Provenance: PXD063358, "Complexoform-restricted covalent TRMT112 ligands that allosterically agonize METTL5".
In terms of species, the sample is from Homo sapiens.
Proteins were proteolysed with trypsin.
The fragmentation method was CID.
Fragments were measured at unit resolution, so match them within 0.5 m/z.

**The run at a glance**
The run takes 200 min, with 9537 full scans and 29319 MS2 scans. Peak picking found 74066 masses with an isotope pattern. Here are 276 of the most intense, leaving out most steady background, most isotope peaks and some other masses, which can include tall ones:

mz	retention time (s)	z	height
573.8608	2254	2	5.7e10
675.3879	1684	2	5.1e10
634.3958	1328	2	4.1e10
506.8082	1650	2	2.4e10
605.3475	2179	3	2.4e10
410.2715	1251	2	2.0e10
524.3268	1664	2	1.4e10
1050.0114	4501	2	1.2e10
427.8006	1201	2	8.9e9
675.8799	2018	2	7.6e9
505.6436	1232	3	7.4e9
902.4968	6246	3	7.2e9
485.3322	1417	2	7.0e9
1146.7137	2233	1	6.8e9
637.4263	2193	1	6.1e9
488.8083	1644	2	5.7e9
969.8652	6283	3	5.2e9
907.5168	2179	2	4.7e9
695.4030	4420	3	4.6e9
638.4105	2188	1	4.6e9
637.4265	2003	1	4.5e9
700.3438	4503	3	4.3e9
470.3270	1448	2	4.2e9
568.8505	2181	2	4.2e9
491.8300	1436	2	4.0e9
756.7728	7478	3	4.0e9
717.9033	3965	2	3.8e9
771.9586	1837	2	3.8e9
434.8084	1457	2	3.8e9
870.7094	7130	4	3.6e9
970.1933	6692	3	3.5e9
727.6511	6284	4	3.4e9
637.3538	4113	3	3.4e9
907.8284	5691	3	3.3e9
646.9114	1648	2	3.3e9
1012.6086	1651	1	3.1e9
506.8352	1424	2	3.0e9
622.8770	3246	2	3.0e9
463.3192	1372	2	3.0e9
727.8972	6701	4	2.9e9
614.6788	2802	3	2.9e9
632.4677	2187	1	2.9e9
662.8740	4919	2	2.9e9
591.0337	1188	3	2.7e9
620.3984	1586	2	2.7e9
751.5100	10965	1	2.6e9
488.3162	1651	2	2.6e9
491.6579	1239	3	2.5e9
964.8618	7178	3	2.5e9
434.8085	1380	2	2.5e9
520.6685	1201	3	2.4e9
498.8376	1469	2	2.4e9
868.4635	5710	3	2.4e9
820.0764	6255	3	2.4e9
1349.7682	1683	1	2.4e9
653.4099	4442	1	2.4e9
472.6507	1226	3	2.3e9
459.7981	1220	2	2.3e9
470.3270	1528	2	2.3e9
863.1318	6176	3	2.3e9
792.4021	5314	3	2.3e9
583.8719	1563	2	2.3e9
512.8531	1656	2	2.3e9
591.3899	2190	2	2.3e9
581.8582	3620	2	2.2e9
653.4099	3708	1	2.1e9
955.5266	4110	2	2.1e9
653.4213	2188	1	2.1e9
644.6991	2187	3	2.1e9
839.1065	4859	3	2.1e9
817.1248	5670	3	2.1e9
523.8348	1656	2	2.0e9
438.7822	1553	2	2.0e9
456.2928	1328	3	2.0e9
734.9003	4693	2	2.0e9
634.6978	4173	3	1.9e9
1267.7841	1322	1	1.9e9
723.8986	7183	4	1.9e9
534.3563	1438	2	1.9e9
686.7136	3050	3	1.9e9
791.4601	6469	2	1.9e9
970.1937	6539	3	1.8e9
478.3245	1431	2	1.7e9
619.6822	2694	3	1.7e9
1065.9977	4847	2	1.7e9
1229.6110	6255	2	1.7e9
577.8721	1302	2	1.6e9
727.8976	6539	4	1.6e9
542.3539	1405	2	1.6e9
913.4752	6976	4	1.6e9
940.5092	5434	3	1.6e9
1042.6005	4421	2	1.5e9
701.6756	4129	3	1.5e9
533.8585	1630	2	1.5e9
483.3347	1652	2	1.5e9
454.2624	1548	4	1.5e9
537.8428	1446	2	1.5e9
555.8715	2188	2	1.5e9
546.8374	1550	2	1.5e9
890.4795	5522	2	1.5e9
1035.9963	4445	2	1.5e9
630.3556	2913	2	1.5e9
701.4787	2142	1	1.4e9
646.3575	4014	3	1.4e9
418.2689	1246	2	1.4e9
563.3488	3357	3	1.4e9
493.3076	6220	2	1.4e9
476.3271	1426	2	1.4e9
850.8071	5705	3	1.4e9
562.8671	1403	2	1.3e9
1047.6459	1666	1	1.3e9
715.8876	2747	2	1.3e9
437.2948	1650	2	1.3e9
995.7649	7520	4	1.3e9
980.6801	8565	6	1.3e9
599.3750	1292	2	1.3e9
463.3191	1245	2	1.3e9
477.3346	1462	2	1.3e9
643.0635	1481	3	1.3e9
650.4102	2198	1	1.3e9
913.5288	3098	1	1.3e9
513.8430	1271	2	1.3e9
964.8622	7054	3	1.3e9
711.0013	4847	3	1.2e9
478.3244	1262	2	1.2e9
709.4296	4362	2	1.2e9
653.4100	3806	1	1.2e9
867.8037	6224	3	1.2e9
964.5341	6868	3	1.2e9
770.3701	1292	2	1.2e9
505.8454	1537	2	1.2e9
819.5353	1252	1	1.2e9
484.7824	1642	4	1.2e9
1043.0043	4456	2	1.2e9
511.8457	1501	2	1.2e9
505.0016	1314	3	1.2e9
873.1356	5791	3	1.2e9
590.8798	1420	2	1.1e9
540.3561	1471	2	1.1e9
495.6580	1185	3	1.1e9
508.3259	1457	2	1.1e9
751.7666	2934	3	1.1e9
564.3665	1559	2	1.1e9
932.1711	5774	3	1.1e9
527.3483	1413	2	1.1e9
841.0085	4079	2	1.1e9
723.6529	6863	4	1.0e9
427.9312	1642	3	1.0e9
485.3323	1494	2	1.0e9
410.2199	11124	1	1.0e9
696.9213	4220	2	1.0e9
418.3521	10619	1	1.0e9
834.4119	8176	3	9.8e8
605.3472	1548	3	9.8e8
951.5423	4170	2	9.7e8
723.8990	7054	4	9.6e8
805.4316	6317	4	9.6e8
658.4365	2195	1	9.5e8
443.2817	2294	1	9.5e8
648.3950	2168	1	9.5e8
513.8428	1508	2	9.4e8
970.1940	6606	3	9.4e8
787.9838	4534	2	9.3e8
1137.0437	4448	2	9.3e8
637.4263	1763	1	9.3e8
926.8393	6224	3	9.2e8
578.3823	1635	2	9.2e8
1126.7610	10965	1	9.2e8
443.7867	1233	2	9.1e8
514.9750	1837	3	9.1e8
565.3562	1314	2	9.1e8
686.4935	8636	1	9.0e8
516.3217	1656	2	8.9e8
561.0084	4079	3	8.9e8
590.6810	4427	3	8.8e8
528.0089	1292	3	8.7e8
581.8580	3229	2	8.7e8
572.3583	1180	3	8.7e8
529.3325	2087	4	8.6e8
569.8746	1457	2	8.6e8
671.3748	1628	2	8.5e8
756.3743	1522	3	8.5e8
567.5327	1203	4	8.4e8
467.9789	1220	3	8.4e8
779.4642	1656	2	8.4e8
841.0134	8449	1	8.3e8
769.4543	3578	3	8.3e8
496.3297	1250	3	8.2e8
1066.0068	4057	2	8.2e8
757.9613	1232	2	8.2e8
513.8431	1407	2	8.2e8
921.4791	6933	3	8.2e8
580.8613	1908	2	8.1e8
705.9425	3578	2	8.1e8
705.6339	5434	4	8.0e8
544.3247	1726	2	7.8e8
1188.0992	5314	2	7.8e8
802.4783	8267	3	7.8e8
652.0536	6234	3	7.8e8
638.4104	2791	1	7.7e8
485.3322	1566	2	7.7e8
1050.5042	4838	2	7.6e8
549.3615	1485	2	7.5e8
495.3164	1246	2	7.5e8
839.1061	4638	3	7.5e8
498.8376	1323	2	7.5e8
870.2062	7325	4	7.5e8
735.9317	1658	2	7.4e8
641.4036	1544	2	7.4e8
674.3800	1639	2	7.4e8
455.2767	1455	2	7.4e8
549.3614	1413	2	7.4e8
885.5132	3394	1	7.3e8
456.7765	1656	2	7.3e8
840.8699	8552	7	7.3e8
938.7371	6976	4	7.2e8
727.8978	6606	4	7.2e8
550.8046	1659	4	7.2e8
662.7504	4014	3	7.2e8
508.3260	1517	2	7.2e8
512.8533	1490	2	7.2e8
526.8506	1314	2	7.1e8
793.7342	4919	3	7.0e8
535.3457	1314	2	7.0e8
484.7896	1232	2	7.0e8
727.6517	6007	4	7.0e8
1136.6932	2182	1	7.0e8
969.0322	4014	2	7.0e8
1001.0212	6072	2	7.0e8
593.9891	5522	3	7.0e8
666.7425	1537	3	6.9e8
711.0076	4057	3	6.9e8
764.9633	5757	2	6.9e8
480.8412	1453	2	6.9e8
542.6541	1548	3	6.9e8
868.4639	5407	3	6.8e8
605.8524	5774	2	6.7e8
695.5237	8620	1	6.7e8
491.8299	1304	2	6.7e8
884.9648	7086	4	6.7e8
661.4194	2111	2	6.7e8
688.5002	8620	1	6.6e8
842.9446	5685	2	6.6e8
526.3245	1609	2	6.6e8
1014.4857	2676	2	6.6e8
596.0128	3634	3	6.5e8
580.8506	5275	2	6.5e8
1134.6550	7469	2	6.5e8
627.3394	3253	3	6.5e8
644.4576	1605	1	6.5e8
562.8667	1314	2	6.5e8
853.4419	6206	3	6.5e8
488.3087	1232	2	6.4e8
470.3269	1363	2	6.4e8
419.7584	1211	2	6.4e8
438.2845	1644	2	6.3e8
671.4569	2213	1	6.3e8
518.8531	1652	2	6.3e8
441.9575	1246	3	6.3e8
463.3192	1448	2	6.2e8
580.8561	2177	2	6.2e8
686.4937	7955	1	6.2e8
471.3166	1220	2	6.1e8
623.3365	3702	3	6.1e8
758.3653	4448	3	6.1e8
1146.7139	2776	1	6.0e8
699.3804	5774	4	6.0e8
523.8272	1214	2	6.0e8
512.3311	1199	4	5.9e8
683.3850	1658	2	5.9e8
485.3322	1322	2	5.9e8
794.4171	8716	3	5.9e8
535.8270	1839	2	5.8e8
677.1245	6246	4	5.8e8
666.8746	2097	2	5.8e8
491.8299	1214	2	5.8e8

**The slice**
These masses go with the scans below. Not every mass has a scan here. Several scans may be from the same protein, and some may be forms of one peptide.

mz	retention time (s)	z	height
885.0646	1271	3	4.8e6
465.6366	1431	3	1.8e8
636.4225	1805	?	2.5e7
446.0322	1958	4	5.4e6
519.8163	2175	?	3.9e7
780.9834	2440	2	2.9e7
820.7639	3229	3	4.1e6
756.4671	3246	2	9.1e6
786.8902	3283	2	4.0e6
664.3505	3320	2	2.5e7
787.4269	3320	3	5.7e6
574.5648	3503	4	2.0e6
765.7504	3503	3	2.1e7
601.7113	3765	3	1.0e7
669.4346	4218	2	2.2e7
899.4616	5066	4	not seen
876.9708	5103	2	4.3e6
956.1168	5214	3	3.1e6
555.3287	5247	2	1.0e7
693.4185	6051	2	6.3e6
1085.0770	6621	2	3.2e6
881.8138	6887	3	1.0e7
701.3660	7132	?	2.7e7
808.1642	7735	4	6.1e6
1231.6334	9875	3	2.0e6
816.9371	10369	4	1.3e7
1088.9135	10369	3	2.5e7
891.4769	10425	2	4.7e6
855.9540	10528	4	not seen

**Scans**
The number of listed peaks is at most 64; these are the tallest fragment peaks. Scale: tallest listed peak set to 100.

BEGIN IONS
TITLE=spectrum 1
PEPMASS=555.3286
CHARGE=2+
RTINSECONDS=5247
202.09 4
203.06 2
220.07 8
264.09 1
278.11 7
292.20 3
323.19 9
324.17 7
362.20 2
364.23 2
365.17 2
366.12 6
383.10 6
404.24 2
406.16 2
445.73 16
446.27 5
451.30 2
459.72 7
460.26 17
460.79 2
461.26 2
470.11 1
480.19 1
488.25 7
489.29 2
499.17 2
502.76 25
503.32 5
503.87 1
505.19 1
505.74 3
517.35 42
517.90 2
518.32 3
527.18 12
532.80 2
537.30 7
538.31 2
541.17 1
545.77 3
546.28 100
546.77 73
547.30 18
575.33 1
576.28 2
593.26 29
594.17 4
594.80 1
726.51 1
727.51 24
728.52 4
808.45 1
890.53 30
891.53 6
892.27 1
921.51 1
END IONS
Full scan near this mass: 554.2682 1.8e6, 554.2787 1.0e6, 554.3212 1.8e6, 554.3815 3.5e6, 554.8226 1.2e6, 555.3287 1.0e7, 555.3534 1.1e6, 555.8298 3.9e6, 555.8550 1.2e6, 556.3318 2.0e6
Candidates, best first:
1. [+304.2071]-VIPLYNS (prob. 0.95)
Assignments: 220.07 y2, 383.10 y3, 593.26 y5, 517.35 b2, 727.51 b4, 890.53 b5, 202.09 y2-H2O, 365.17 y3-H2O, 366.12 y3-NH3, 546.28 parent-H2O(2+), 594.17 y5 iso1, 728.52 b4 iso1, 891.53 b5 iso1

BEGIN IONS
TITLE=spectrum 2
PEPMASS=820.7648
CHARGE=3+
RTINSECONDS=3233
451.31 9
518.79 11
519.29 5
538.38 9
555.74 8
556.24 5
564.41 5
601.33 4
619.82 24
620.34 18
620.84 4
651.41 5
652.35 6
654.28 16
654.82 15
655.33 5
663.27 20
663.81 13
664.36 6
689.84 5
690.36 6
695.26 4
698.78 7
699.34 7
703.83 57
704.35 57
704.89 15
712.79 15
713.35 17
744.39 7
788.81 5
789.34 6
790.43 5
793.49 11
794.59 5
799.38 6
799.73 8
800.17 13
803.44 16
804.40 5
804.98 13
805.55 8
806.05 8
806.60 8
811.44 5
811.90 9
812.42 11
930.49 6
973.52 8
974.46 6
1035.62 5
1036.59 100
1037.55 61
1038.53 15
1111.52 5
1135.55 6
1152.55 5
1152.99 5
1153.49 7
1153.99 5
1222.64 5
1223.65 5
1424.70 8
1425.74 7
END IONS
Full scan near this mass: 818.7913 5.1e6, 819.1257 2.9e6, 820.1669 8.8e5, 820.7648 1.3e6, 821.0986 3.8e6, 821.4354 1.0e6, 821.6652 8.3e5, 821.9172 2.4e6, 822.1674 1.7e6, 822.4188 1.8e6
Candidates, best first:
1. [+304.2071]-YFETQHQSVPQC[+57.0215]LSK[+304.2071] (prob. 0.99)
Assignments: 451.31 y1, 538.38 y2, 651.41 y3, 811.44 y4, 1036.59 y6, 518.79 y6(2+), 1135.55 y7, 1222.64 y8, 973.52 b5, 619.82 b7(2+), 663.27 b8(2+), 1424.70 b9, 713.35 b9(2+), 793.49 y4-H2O, 654.28 b8-H2O(2+), 703.83 b9-H2O(2+), 794.59 y4-H2O iso1, 974.46 b5 iso1, 1037.55 y6 iso1, 1425.74 b9 iso1

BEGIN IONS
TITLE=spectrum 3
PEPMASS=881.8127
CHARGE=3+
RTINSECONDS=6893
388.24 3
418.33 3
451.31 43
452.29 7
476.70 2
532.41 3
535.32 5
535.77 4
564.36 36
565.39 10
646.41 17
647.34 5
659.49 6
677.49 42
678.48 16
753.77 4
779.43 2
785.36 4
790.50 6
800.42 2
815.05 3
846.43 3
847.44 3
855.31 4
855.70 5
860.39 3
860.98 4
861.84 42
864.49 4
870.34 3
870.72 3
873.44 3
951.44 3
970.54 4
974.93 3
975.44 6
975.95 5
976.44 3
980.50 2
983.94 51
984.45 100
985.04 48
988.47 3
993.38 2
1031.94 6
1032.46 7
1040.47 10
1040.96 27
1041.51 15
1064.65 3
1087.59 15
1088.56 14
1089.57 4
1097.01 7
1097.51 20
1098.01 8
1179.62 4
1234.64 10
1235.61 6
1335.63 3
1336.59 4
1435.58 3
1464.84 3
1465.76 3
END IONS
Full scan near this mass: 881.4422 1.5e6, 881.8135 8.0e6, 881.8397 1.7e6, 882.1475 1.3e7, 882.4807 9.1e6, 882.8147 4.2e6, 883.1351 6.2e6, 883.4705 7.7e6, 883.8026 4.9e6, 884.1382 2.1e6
Candidates, best first:
1. [+304.2071]-LNNPGSTVFTEDC[+57.0215]NILLK[+304.2071] (prob. 0.99)
Assignments: 451.31 y1, 564.36 y2, 677.49 y3, 1064.65 y6, 1179.62 y7, 418.33 b1, 532.41 b2, 646.41 b3, 800.42 b5, 988.47 b7, 1087.59 b8, 1234.64 b9, 1335.63 b10, 1464.84 b11, 984.45 b15(2+), 1040.96 b16(2+), 1097.51 b17(2+), 970.54 b7-H2O, 974.93 b15-H2O(2+), 861.84 b13-H2O(2+) or b13-NH3(2+), 452.29 y1 iso1, 565.39 y2 iso1, 647.34 b3 iso1, 678.48 y3 iso1, 1235.61 b9 iso1

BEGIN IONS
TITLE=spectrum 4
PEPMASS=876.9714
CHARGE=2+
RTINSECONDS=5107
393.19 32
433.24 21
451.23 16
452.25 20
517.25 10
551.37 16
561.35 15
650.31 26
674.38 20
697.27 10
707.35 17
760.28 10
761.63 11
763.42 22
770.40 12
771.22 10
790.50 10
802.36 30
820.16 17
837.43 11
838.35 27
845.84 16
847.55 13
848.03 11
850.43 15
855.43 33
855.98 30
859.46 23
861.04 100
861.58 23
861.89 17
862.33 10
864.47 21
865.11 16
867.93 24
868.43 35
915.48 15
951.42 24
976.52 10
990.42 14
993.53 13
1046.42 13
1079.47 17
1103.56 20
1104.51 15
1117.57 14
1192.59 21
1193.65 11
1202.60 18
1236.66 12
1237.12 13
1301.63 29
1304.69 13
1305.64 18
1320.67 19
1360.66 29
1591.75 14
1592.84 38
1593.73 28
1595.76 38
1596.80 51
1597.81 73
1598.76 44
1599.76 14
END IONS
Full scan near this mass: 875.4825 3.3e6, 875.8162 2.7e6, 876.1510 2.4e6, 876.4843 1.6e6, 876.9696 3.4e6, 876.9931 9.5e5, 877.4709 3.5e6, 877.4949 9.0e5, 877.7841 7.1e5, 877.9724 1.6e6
Candidates, best first:
1. [+304.2071]-QQLQLMAQDAFR (prob. 0.99)
Assignments: 393.19 y3, 707.35 y6, 838.35 y7, 951.42 y8, 1079.47 y9, 1192.59 y10, 1320.67 y11, 433.24 b1, 561.35 b2, 674.38 b3, 802.36 b4, 915.48 b5, 1046.42 b6, 1117.57 b7, 1360.66 b9, 868.43 parent-H2O(2+), 1193.65 y10 iso1

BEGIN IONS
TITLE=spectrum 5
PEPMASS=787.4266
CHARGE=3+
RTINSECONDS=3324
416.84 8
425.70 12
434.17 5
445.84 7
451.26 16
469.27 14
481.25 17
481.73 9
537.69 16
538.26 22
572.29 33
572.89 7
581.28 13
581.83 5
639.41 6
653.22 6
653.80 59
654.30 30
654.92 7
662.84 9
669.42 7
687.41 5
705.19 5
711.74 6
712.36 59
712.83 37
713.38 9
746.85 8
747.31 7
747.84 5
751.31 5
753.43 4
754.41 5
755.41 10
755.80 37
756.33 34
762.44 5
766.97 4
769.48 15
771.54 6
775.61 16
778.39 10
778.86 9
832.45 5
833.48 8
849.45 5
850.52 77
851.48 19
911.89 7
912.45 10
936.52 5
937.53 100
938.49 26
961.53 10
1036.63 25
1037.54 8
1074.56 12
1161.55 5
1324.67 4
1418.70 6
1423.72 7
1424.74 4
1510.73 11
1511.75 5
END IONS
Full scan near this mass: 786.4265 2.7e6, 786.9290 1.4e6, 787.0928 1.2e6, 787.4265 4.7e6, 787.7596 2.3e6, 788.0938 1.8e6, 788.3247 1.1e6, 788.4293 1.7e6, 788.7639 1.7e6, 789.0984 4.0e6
Candidates, best first:
1. [+304.2071]-SQANGAGALSYVSPNTSK[+304.2071] (prob. 0.99)
Assignments: 451.26 y1, 538.26 y2, 639.41 y3, 753.43 y4, 850.52 y5, 425.70 y5(2+), 937.53 y6, 469.27 y6(2+), 1036.63 y7, 762.44 b5, 961.53 b8, 481.25 b8(2+), 1074.56 b9, 537.69 b9(2+), 1161.55 b10, 581.28 b10(2+), 1324.67 b11, 662.84 b11(2+), 1423.72 b12, 712.36 b12(2+), 1510.73 b13, 755.80 b13(2+), 434.17 y1-NH3, 832.45 y5-H2O, 755.41 y12-H2O(2+), 687.41 b4-H2O, 572.29 b10-H2O(2+), 653.80 b11-H2O(2+), 746.85 b13-H2O(2+), 851.48 y5 iso1, 938.49 y6 iso1, 1037.54 y7 iso1, 1424.74 b12 iso1, 1511.75 b13 iso1

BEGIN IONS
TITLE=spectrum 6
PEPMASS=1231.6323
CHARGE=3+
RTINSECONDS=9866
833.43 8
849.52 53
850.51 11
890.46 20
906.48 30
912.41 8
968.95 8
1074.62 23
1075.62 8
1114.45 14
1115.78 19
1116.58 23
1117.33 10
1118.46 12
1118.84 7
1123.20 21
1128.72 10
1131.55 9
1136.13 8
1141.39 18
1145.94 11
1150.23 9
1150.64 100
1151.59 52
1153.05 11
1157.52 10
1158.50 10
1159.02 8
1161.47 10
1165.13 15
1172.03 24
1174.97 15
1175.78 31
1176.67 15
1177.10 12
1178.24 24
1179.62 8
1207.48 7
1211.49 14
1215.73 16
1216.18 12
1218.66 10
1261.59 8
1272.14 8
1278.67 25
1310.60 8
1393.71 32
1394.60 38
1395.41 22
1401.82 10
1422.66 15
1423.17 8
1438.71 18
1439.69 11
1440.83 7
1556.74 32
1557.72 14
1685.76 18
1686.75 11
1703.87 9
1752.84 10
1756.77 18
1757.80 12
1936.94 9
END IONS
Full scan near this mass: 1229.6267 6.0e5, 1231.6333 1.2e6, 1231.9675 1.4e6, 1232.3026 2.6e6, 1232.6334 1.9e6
Candidates, best first:
1. [+304.2071]-GPPPPVGPAGSGYSGGLALAEYDQPYGGFLDILR (prob. 0.90)
Assignments: 833.43 y7, 890.46 y8, 1278.67 y11, 1393.71 y12, 1556.74 y13, 1685.76 y14, 1756.77 y15, 1310.60 y25(2+), 1394.60 y27(2+), 1422.66 y28(2+), 849.52 b6, 906.48 b7, 1074.62 b9, 1131.55 b10, 1218.66 b11, 1438.71 b13, 1752.84 b17, 912.41 b18(2+), 1936.94 b19, 968.95 b19(2+), 1272.14 b24(2+), 1261.59 y11-NH3, 1150.64 y10 or b22(2+), 850.51 b6 iso1, 1439.69 b13 iso1, 1557.72 y13 iso1, 1686.75 y14 iso1, 1757.80 y15 iso1

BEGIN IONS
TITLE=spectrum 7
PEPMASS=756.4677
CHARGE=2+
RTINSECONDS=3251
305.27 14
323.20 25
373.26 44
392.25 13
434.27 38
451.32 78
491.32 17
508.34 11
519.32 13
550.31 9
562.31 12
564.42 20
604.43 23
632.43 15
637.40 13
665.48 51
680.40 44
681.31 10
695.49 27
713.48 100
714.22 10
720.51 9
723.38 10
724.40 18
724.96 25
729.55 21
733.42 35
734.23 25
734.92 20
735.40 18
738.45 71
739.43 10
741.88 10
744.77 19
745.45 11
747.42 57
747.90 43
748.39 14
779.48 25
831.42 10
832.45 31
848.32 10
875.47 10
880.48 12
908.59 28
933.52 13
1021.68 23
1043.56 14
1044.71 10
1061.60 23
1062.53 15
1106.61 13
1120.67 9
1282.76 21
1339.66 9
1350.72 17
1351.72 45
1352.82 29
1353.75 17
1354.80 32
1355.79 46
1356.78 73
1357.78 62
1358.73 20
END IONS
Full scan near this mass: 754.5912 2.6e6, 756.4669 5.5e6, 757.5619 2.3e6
Candidates, best first:
1. [+304.2071]-SVLEVTQK[+304.2071] (prob. 0.99)
Assignments: 451.32 y1, 680.40 y3, 779.48 y4, 908.59 y5, 1021.68 y6, 1120.67 y7, 392.25 b1, 491.32 b2, 604.43 b3, 733.42 b4, 832.45 b5, 933.52 b6, 1061.60 b7, 434.27 y1-NH3, 562.31 y2-NH3, 1043.56 b7-H2O, 747.42 parent-H2O(2+), 681.31 y3 iso1, 1044.71 b7-H2O iso1, 1062.53 b7 iso1

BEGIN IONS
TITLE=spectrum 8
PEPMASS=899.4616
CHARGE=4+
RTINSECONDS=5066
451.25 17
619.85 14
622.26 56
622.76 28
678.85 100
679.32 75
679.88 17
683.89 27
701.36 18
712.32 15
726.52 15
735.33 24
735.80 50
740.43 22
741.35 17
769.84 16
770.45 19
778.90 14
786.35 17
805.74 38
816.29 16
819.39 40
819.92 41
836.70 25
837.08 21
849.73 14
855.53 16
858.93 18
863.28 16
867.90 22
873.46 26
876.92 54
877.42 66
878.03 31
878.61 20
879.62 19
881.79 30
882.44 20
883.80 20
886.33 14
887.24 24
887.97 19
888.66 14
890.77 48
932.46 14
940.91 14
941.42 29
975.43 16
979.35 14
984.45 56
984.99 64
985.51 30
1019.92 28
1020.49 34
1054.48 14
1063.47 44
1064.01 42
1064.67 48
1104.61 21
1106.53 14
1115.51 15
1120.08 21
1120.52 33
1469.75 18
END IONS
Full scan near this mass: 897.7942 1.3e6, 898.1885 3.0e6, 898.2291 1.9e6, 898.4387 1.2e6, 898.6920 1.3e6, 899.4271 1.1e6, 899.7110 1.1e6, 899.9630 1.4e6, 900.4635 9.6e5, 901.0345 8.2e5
Candidates, best first:
1. [+304.2071]-YYGQNGQQILSASQDGTLQSFSTVHEK[+304.2071] (prob. 0.99)
Assignments: 451.25 y1, 619.85 y8(2+), 683.89 y9(2+), 740.43 y10(2+), 819.39 y12(2+), 877.42 y13(2+), 941.42 y14(2+), 984.99 y15(2+), 1020.49 y16(2+), 1063.47 y17(2+), 1120.52 y18(2+), 1115.51 b7, 1469.75 b10, 979.35 b15(2+), 816.29 b4 or y4

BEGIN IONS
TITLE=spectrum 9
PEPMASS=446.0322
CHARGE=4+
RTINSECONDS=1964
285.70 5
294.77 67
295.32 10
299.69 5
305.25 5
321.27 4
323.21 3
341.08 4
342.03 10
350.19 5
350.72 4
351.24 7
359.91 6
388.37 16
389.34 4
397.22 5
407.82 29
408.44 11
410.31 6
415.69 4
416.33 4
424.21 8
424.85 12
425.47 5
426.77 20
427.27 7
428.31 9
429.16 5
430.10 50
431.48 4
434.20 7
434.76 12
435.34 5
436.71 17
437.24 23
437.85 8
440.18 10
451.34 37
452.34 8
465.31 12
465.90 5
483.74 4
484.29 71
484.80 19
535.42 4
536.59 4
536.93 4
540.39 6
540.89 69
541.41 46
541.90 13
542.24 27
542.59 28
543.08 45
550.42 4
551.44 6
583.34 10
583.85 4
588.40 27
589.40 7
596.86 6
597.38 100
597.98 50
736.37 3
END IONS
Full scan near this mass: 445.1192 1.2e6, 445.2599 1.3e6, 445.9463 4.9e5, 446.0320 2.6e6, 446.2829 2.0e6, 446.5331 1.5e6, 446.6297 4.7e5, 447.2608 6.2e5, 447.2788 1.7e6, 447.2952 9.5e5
Candidates, best first:
1. [+304.2071]-K[+304.2071]DDLLHK[+304.2071] (prob. 0.99)
Assignments: 451.34 y1, 588.40 y2, 294.77 y2(2+), 407.82 y4(2+), 465.31 y5(2+), 426.77 b2(2+), 484.29 b3(2+), 540.89 b4(2+), 597.38 b5(2+), 452.34 y1 iso1, 589.40 y2 iso1

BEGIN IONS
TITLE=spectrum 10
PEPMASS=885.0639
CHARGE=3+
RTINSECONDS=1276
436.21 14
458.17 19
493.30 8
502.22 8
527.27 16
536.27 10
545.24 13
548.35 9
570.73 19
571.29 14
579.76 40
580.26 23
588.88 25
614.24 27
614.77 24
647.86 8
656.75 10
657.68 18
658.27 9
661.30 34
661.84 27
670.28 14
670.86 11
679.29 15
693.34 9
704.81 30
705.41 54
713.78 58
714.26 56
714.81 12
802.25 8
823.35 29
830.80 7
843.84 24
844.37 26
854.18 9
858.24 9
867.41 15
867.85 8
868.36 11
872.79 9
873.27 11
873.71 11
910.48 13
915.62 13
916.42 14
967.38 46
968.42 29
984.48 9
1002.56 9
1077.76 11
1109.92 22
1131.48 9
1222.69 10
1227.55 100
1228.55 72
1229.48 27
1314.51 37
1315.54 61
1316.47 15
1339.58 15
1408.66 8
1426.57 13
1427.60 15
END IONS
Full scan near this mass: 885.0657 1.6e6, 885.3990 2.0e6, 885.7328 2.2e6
Candidates, best first:
1. [+304.2071]-HGSGSGQSSSYSPYGSGSGWSSSR (prob. 0.99)
Assignments: 436.21 y4, 679.29 y6, 823.35 y8, 910.48 y9, 967.38 y10, 1227.55 y12, 614.24 y12(2+), 1314.51 y13, 657.68 y13(2+), 458.17 b7(2+), 1002.56 b8, 502.22 b8(2+), 545.24 b9(2+), 588.88 b10(2+), 1339.58 b11, 670.28 b11(2+), 1426.57 b12, 713.78 b12(2+), 844.37 b14(2+), 872.79 b15(2+), 1109.92 b20(2+), 984.48 b8-H2O, 1408.66 b12-H2O, 704.81 b12-H2O(2+), 661.30 y6-H2O or b11-H2O(2+), 915.62 b7 or b16(2+), 968.42 y10 iso1, 1228.55 y12 iso1

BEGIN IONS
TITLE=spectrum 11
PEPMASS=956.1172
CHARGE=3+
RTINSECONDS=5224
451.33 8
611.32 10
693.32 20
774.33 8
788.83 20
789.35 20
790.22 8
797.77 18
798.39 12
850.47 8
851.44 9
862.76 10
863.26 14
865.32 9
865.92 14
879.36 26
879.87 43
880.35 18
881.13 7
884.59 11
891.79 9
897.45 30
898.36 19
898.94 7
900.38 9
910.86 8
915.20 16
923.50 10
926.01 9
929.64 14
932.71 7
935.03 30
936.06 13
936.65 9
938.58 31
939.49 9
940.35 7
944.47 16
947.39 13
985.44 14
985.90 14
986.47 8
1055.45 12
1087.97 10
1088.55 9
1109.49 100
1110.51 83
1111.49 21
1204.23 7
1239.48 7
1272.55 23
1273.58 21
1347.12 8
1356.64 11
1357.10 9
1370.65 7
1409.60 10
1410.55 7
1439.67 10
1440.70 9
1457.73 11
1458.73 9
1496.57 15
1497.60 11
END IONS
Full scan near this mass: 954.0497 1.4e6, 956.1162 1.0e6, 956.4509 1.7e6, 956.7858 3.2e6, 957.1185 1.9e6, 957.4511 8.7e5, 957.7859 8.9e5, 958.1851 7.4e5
Candidates, best first:
1. [+304.2071]-LC[+57.0215]DFGSATTISHYPDYSWSAQR (prob. 0.90)
Assignments: 1109.49 y9, 1272.55 y10, 1409.60 y11, 1496.57 y12, 1087.97 y19(2+), 693.32 b3, 1055.45 b7, 1370.65 b10, 1457.73 b11, 797.77 b12(2+), 879.87 b13(2+), 1347.12 b21(2+), 1239.48 b9-H2O, 1439.67 b11-H2O, 788.83 b12-H2O(2+), 897.45 y7 or b5, 985.44 y17(2+) or b15(2+), 1273.58 y10 iso1, 1410.55 y11 iso1, 1440.70 b11-H2O iso1, 1458.73 b11 iso1, 1497.60 y12 iso1

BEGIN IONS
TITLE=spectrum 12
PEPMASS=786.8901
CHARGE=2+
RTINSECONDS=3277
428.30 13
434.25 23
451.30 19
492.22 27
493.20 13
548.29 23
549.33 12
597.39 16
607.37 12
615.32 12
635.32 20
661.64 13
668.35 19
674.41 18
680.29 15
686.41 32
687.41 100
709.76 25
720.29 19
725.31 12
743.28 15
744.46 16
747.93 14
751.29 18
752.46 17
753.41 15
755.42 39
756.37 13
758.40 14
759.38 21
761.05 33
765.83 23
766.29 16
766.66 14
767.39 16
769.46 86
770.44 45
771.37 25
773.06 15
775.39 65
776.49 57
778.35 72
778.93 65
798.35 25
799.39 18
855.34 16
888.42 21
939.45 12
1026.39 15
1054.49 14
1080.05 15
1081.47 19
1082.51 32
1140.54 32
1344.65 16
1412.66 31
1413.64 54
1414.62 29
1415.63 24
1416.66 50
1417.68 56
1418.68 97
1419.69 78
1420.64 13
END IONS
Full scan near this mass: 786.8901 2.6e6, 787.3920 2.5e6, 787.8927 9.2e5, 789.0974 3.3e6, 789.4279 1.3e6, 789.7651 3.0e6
Candidates, best first:
1. [+304.2071]-ENSYPWPYGR (prob. 0.90)
Assignments: 492.22 y4, 775.39 y6, 434.25 b1, 548.29 b2, 635.32 b3, 798.35 b4, 1081.47 b6, 758.40 y6-NH3, 607.37 a3

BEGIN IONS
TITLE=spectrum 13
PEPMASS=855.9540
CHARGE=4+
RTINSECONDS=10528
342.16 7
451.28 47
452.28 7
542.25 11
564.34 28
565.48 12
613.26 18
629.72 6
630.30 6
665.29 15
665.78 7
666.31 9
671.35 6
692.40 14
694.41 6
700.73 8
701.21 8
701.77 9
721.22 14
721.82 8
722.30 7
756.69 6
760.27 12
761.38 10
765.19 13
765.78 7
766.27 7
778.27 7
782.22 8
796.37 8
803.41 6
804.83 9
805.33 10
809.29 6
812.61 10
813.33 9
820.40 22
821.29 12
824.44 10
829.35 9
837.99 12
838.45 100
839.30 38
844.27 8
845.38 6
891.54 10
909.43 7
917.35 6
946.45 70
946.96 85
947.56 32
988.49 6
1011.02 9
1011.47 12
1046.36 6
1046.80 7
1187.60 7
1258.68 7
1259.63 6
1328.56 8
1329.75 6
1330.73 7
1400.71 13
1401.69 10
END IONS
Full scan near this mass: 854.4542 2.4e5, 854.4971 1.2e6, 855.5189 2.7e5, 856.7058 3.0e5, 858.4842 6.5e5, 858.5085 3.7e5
Candidates, best first:
1. [+42.0106]-SLVAEAFVSQIAAAEPWPENATLYQQLK[+304.2071] (prob. 0.99)
Assignments: 451.28 y1, 564.34 y2, 692.40 y3, 820.40 y4, 1046.80 y15(2+), 342.16 b3, 542.25 b5, 613.26 b6, 760.27 b7, 946.45 b9, 1187.60 b11, 1258.68 b12, 665.29 b13(2+), 1400.71 b14, 700.73 b14(2+), 765.19 b15(2+), 803.41 y4-NH3, 804.83 b16-H2O(2+) or y11(2+), 946.96 b18-H2O(2+) or y13(2+), 1011.02 y14(2+) or b19-H2O(2+), 452.28 y1 iso1, 565.48 y2 iso1, 821.29 y4 iso1, 1259.63 b12 iso1, 1401.69 b14 iso1

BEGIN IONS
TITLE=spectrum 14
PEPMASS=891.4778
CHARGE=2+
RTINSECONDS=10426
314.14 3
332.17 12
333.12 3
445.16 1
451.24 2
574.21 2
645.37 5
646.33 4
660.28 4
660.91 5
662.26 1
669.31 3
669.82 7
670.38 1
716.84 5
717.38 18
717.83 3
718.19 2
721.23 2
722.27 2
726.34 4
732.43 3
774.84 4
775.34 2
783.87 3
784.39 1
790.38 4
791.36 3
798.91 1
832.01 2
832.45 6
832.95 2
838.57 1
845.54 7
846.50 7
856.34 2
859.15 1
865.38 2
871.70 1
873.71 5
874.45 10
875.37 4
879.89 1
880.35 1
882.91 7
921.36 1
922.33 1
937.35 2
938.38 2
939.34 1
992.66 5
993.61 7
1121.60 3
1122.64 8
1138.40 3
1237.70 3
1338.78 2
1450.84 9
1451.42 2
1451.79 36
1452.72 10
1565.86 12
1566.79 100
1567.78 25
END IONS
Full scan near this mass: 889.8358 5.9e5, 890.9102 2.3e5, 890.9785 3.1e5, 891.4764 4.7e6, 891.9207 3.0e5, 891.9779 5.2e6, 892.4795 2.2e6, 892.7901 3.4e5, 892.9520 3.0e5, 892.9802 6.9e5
Candidates, best first:
1. [+304.2071]-NLLSLFEDTLDPT (prob. 0.90)
Assignments: 332.17 y3, 790.38 y7, 937.35 y8, 645.37 b3, 732.43 b4, 845.54 b5, 992.66 b6, 1121.60 b7, 1450.84 b10, 1565.86 b11, 314.14 y3-H2O, 791.36 y7 iso1

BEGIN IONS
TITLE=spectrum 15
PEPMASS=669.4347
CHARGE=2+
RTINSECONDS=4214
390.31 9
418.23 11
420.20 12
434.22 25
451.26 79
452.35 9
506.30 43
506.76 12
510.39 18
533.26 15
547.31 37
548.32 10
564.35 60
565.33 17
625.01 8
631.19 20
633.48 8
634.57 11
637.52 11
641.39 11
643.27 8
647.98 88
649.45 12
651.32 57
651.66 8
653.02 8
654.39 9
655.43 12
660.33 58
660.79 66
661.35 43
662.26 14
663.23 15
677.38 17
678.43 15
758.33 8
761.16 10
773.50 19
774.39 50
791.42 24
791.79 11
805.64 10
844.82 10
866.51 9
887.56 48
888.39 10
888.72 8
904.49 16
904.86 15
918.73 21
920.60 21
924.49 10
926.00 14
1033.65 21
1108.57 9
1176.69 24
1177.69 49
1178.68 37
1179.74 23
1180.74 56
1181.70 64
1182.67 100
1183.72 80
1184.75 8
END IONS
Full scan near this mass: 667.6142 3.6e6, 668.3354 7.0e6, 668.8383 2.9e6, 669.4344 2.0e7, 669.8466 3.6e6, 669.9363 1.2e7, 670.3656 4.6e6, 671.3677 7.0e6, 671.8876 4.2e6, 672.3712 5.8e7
Candidates, best first:
1. [+304.2071]-DLAGLLK[+304.2071] (prob. 0.40)
2. [+304.2071]-DIAGLLK[+304.2071] (prob. 0.40)
The I/L forms fit the peaks equally well.
Assignments for the first candidate: 451.26 y1, 564.35 y2, 677.38 y3, 805.64 y5, 918.73 y6, 420.20 b1, 533.26 b2, 774.39 b5, 887.56 b6, 434.22 y1-NH3, 547.31 y2-NH3, 643.27 b4-H2O, 660.33 parent-H2O(2+), 452.35 y1 iso1, 548.32 y2-NH3 iso1, 565.33 y2 iso1, 888.39 b6 iso1

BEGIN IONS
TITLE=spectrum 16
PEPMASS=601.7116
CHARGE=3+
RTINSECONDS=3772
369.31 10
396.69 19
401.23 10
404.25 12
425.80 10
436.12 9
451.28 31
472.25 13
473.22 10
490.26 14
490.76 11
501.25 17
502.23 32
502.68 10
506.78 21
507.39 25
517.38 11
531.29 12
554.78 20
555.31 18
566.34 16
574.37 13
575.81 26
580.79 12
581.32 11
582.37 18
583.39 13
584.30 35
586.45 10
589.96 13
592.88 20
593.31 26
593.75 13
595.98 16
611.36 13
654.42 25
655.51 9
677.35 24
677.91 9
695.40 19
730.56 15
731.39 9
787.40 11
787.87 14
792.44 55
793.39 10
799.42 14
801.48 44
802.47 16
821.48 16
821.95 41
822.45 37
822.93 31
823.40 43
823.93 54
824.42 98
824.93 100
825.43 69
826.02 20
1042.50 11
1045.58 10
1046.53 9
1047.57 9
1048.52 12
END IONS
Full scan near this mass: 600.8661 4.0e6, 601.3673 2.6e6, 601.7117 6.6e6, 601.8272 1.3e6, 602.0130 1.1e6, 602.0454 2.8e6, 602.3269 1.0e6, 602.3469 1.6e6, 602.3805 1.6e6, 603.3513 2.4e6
Candidates, best first:
1. [+304.2071]-K[+304.2071]LEELMK[+304.2071] (prob. 0.70)
2. [+304.2071]-K[+304.2071]IEELMK[+304.2071] (prob. 0.30)
The I/L forms fit the peaks equally well.
Assignments for the first candidate: 451.28 y1, 582.37 y2, 695.40 y3, 824.42 y4, 369.31 b1(2+), 425.80 b2(2+), 490.26 b3(2+), 554.78 b4(2+), 611.36 b5(2+), 822.45 a2, 677.35 y3-H2O or b6(2+), 595.98 parent-H2O(3+)

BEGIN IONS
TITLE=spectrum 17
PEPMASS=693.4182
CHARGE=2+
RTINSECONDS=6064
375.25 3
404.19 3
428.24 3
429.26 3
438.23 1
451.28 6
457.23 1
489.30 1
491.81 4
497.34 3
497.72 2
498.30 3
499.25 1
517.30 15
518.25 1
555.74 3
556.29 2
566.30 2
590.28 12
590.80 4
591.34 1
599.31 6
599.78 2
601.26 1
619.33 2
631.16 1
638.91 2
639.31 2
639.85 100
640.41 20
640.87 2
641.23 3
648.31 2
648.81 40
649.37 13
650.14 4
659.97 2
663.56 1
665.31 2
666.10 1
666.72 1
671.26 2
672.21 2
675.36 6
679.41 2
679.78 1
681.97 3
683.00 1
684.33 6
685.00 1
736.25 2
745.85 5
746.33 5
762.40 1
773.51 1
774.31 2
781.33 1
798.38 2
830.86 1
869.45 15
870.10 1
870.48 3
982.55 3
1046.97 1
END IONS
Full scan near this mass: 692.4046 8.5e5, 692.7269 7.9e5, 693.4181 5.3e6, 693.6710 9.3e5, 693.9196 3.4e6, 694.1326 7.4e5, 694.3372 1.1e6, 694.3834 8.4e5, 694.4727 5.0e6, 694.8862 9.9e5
Candidates, best first:
1. [+304.2071]-VLPPSALQSVA (prob. 0.90)
Assignments: 675.36 y7, 869.45 y9, 517.30 y5 or b2

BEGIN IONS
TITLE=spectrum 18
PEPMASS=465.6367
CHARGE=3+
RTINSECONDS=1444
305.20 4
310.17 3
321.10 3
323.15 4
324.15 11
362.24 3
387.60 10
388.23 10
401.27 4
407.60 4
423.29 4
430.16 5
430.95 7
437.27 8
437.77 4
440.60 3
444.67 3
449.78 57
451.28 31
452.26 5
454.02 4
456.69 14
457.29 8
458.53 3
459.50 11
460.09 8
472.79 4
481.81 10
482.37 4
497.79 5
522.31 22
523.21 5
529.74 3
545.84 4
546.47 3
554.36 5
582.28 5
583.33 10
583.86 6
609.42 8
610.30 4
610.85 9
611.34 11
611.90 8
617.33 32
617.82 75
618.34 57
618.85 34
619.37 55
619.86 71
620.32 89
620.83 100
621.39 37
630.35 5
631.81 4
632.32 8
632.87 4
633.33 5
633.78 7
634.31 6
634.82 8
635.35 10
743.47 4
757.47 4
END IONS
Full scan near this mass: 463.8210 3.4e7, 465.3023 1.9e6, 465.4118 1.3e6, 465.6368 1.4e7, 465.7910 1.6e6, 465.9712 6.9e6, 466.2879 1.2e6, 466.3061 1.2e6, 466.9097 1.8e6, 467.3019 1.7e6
Candidates, best first:
1. [+304.2071]-RIAEVAK[+304.2071] (prob. 0.90)
Assignments: 451.28 y1, 522.31 y2, 388.23 b4(2+), 617.33 a3, 452.26 y1 iso1, 523.21 y2 iso1

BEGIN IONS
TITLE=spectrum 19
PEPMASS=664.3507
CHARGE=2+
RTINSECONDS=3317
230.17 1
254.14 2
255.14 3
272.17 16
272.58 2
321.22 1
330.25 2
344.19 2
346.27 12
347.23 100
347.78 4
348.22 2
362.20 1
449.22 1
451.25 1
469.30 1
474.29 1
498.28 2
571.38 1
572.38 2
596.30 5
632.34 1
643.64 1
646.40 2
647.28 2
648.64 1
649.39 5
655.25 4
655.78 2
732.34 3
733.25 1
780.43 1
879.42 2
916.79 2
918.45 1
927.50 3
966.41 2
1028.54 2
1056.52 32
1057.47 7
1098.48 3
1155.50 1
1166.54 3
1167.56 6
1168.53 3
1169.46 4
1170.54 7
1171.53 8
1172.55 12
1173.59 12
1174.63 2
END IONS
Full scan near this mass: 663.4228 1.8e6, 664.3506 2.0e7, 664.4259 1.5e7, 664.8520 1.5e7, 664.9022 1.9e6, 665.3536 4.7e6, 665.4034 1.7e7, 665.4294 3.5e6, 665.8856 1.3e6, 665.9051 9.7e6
Candidates, best first:
1. [+304.2071]-GSFPSFEPR (prob. 0.99)
Assignments: 272.17 y2, 732.34 y6, 596.30 b3, 780.43 b5, 927.50 b6, 1056.52 b7, 255.14 y2-NH3, 655.25 parent-H2O(2+), 733.25 y6 iso1, 1057.47 b7 iso1

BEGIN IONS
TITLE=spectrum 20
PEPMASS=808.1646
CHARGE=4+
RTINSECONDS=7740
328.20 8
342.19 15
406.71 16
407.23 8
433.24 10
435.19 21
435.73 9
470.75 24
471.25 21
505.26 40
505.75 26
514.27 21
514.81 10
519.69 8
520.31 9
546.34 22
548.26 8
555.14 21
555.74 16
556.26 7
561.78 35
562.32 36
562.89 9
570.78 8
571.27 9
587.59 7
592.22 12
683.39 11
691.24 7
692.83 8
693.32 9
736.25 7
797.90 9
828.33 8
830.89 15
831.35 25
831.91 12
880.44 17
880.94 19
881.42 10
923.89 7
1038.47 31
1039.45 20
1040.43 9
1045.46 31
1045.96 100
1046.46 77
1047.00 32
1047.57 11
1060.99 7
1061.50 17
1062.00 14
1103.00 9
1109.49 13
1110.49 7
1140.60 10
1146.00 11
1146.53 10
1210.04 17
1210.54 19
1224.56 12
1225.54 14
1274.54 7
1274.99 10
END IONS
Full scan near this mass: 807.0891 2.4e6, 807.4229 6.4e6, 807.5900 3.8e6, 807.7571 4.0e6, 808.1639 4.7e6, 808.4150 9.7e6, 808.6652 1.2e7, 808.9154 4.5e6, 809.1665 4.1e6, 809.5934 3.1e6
Candidates, best first:
1. [+304.2071]-QIHEGASLPFFEVFVDAPLHVC[+57.0215]EQR (prob. 0.99)
Assignments: 592.22 y4, 691.24 y5, 828.33 y6, 1038.47 y8, 519.69 y8(2+), 1109.49 y9, 1224.56 y10, 736.25 y12(2+), 923.89 y15(2+), 1045.96 y17(2+), 1146.00 y19(2+), 1210.04 y21(2+), 1274.54 y22(2+), 433.24 b1, 546.34 b2, 683.39 b3, 342.19 b3(2+), 406.71 b4(2+), 435.19 b5(2+), 470.75 b6(2+), 514.27 b7(2+), 1140.60 b8, 570.78 b8(2+), 692.83 b10(2+), 831.35 b12(2+), 880.94 b13(2+), 1061.50 b16(2+), 1039.45 y8 iso1, 1110.49 y9 iso1

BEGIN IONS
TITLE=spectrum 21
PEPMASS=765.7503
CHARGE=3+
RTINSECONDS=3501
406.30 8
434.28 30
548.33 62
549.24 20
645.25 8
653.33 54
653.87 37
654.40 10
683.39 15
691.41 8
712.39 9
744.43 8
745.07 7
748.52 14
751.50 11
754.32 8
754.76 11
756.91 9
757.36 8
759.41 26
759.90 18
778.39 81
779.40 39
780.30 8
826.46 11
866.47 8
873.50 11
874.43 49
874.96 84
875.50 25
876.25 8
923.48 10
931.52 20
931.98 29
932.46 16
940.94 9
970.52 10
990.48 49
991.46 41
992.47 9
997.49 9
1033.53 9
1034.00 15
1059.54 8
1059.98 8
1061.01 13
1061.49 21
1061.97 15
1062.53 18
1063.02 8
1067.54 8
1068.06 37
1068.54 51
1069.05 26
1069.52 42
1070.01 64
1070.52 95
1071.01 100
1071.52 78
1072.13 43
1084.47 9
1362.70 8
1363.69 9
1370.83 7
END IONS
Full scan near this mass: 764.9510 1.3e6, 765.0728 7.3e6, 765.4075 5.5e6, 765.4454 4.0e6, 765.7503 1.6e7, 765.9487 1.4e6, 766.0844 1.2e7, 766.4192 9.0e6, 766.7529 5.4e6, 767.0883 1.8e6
Candidates, best first:
1. [+304.2071]-ENPPMK[+304.2071]PDFSQLQR (prob. 0.99)
Assignments: 778.39 y6, 990.48 y8, 712.39 y9(2+), 874.96 y12(2+), 434.28 b1, 548.33 b2, 645.25 b3, 873.50 b5, 653.33 b6(2+), 759.41 b8(2+), 940.94 b11(2+), 997.49 b12(2+), 1061.49 b13(2+), 406.30 a1, 931.52 y13(2+) or b11-H2O(2+), 549.24 b2 iso1, 779.40 y6 iso1

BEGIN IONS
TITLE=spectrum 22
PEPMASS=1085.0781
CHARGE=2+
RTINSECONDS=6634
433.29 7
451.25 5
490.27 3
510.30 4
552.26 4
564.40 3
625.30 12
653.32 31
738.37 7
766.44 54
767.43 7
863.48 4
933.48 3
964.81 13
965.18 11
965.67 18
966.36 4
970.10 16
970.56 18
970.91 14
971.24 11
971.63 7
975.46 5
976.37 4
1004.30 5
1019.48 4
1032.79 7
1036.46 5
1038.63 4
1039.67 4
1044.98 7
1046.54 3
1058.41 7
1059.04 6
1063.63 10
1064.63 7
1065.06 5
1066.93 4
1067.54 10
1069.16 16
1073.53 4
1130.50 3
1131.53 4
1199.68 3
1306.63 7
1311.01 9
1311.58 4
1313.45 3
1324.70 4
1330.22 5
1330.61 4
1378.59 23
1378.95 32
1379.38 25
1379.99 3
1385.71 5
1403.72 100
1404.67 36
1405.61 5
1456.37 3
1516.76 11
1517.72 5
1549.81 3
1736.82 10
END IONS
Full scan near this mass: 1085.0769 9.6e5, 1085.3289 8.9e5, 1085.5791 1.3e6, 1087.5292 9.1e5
Candidates, best first:
1. [+304.2071]-QGYLPPEFTAGLSSELR (prob. 0.90)
Assignments: 933.48 y9, 1306.63 y12, 1403.72 y13, 1516.76 y14, 1736.82 y16, 433.29 b1, 490.27 b2, 653.32 b3, 766.44 b4, 863.48 b5, 1385.71 y13-H2O, 625.30 a3, 738.37 a4, 767.43 b4 iso1, 1404.67 y13 iso1, 1517.72 y14 iso1

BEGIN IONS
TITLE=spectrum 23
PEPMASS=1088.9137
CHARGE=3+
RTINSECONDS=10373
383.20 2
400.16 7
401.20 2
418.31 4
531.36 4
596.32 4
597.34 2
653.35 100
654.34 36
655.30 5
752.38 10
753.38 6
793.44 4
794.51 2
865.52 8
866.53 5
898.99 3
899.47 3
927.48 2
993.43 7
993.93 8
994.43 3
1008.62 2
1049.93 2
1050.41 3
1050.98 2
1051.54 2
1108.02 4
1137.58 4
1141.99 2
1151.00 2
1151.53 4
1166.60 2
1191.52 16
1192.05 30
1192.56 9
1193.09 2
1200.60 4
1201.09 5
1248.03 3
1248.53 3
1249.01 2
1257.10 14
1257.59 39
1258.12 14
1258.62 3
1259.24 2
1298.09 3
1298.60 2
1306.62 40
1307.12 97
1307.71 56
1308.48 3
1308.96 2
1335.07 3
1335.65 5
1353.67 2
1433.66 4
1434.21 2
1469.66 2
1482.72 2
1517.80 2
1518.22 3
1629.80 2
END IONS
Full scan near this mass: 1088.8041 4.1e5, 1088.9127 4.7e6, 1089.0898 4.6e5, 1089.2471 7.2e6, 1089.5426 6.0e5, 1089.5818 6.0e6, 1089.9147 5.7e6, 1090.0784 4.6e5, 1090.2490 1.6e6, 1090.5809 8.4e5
Candidates, best first:
1. [+304.2071]-IIYVGSAESEEFDQILDSVLVGPVPAGR (prob. 0.99)
Assignments: 400.16 y4, 596.32 y6, 653.35 y7, 752.38 y8, 865.52 y9, 1166.60 y12, 418.31 b1, 531.36 b2, 793.44 b4, 1008.62 b7, 1137.58 b8, 1353.67 b10, 1482.72 b11, 1629.80 b12, 993.93 b15(2+), 1151.00 b18(2+), 1200.60 b19(2+), 1257.59 b20(2+), 1307.12 b21(2+), 1335.07 b22(2+), 383.20 y4-NH3, 1191.52 b19-H2O(2+), 401.20 y4 iso1, 597.34 y6 iso1, 654.34 y7 iso1, 753.38 y8 iso1, 794.51 b4 iso1, 866.53 y9 iso1

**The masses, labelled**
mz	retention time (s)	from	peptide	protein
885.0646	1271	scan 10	[+304.2071]-HGSGSGQSSSYSPYGSGSGWSSSR	HRNR, a contaminant
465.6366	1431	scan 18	[+304.2071]-RIAEVAK[+304.2071]	PAPSS1 (or a close relative)
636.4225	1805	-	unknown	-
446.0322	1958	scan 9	[+304.2071]-K[+304.2071]DDLLHK[+304.2071]	VEZT
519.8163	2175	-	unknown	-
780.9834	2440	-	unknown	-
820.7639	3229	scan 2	[+304.2071]-YFETQHQSVPQC[+57.0215]LSK[+304.2071]	VEZT
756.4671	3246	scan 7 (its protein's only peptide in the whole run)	[+304.2071]-SVLEVTQK[+304.2071]	POLH (rests on one peptide)
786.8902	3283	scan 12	[+304.2071]-ENSYPWPYGR	AURKB
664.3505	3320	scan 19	[+304.2071]-GSFPSFEPR	PKMYT1
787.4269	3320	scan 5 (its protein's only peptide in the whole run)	[+304.2071]-SQANGAGALSYVSPNTSK[+304.2071]	PARN (rests on one peptide)
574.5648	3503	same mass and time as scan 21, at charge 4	[+304.2071]-ENPPMK[+304.2071]PDFSQLQR	ASF1B
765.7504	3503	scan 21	[+304.2071]-ENPPMK[+304.2071]PDFSQLQR	ASF1B
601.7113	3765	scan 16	[+304.2071]-K[+304.2071]LEELMK[+304.2071] (I or L uncertain)	HSPH1 (or a close relative)
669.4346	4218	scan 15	[+304.2071]-DLAGLLK[+304.2071] (I or L uncertain)	ARHGAP11A (or a close relative)
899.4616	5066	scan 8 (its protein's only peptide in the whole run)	[+304.2071]-YYGQNGQQILSASQDGTLQSFSTVHEK[+304.2071]	WDR36 (rests on one peptide)
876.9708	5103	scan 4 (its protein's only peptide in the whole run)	[+304.2071]-QQLQLMAQDAFR	DAXX (rests on one peptide)
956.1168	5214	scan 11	[+304.2071]-LC[+57.0215]DFGSATTISHYPDYSWSAQR	GAK
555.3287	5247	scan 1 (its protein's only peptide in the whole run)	[+304.2071]-VIPLYNS	MUL1 (rests on one peptide)
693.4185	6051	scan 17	[+304.2071]-VLPPSALQSVA	AURKB
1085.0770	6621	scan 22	[+304.2071]-QGYLPPEFTAGLSSELR	PKMYT1
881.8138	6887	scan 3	[+304.2071]-LNNPGSTVFTEDC[+57.0215]NILLK[+304.2071]	DNMT1
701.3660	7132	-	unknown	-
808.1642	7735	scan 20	[+304.2071]-QIHEGASLPFFEVFVDAPLHVC[+57.0215]EQR	PAPSS1
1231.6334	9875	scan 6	[+304.2071]-GPPPPVGPAGSGYSGGLALAEYDQPYGGFLDILR	GAK
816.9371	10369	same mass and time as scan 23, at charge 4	[+304.2071]-IIYVGSAESEEFDQILDSVLVGPVPAGR	ASF1B
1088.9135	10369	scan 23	[+304.2071]-IIYVGSAESEEFDQILDSVLVGPVPAGR	ASF1B
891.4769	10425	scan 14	[+304.2071]-NLLSLFEDTLDPT	PKMYT1
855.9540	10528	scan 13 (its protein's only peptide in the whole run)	[+42.0106]-SLVAEAFVSQIAAAEPWPENATLYQQLK[+304.2071]	MTX2 (rests on one peptide)

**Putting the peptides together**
- Scans 2 and 9: 2 peptides of Vezatin (VEZT, Q9HBM0). These scans cover residues 79-85 and 401-415 of its 779 residues.
- Scans 6 and 11: 2 peptides of Cyclin-G-associated kinase (GAK, O14976). These scans cover residues 189-210 and 346-379 of its 1311 residues.
- Scans 12 and 17: 2 peptides of Aurora kinase B (AURKB, Q96GD4). These scans cover residues 5-14 and 334-344 of its 344 residues.
- Scans 14, 19 and 22: 3 peptides of Membrane-associated tyrosine- and threonine-specific cdc2-inhibitory kinase (PKMYT1, Q99640). These scans cover residues 317-333 and 478-499 of its 499 residues.
- Scans 18 and 20: 2 peptides of Bifunctional 3'-phosphoadenosine 5'-phosphosulfate synthase 1 (PAPSS1, O43252). These scans cover residues 112-118 and 144-168 of its 624 residues. 1 of the peptides could also come from a close relative.
- Scans 21 and 23: 2 peptides of Histone chaperone ASF1B (ASF1B, Q9NVP2). These scans cover residues 42-69 and 124-137 of its 202 residues.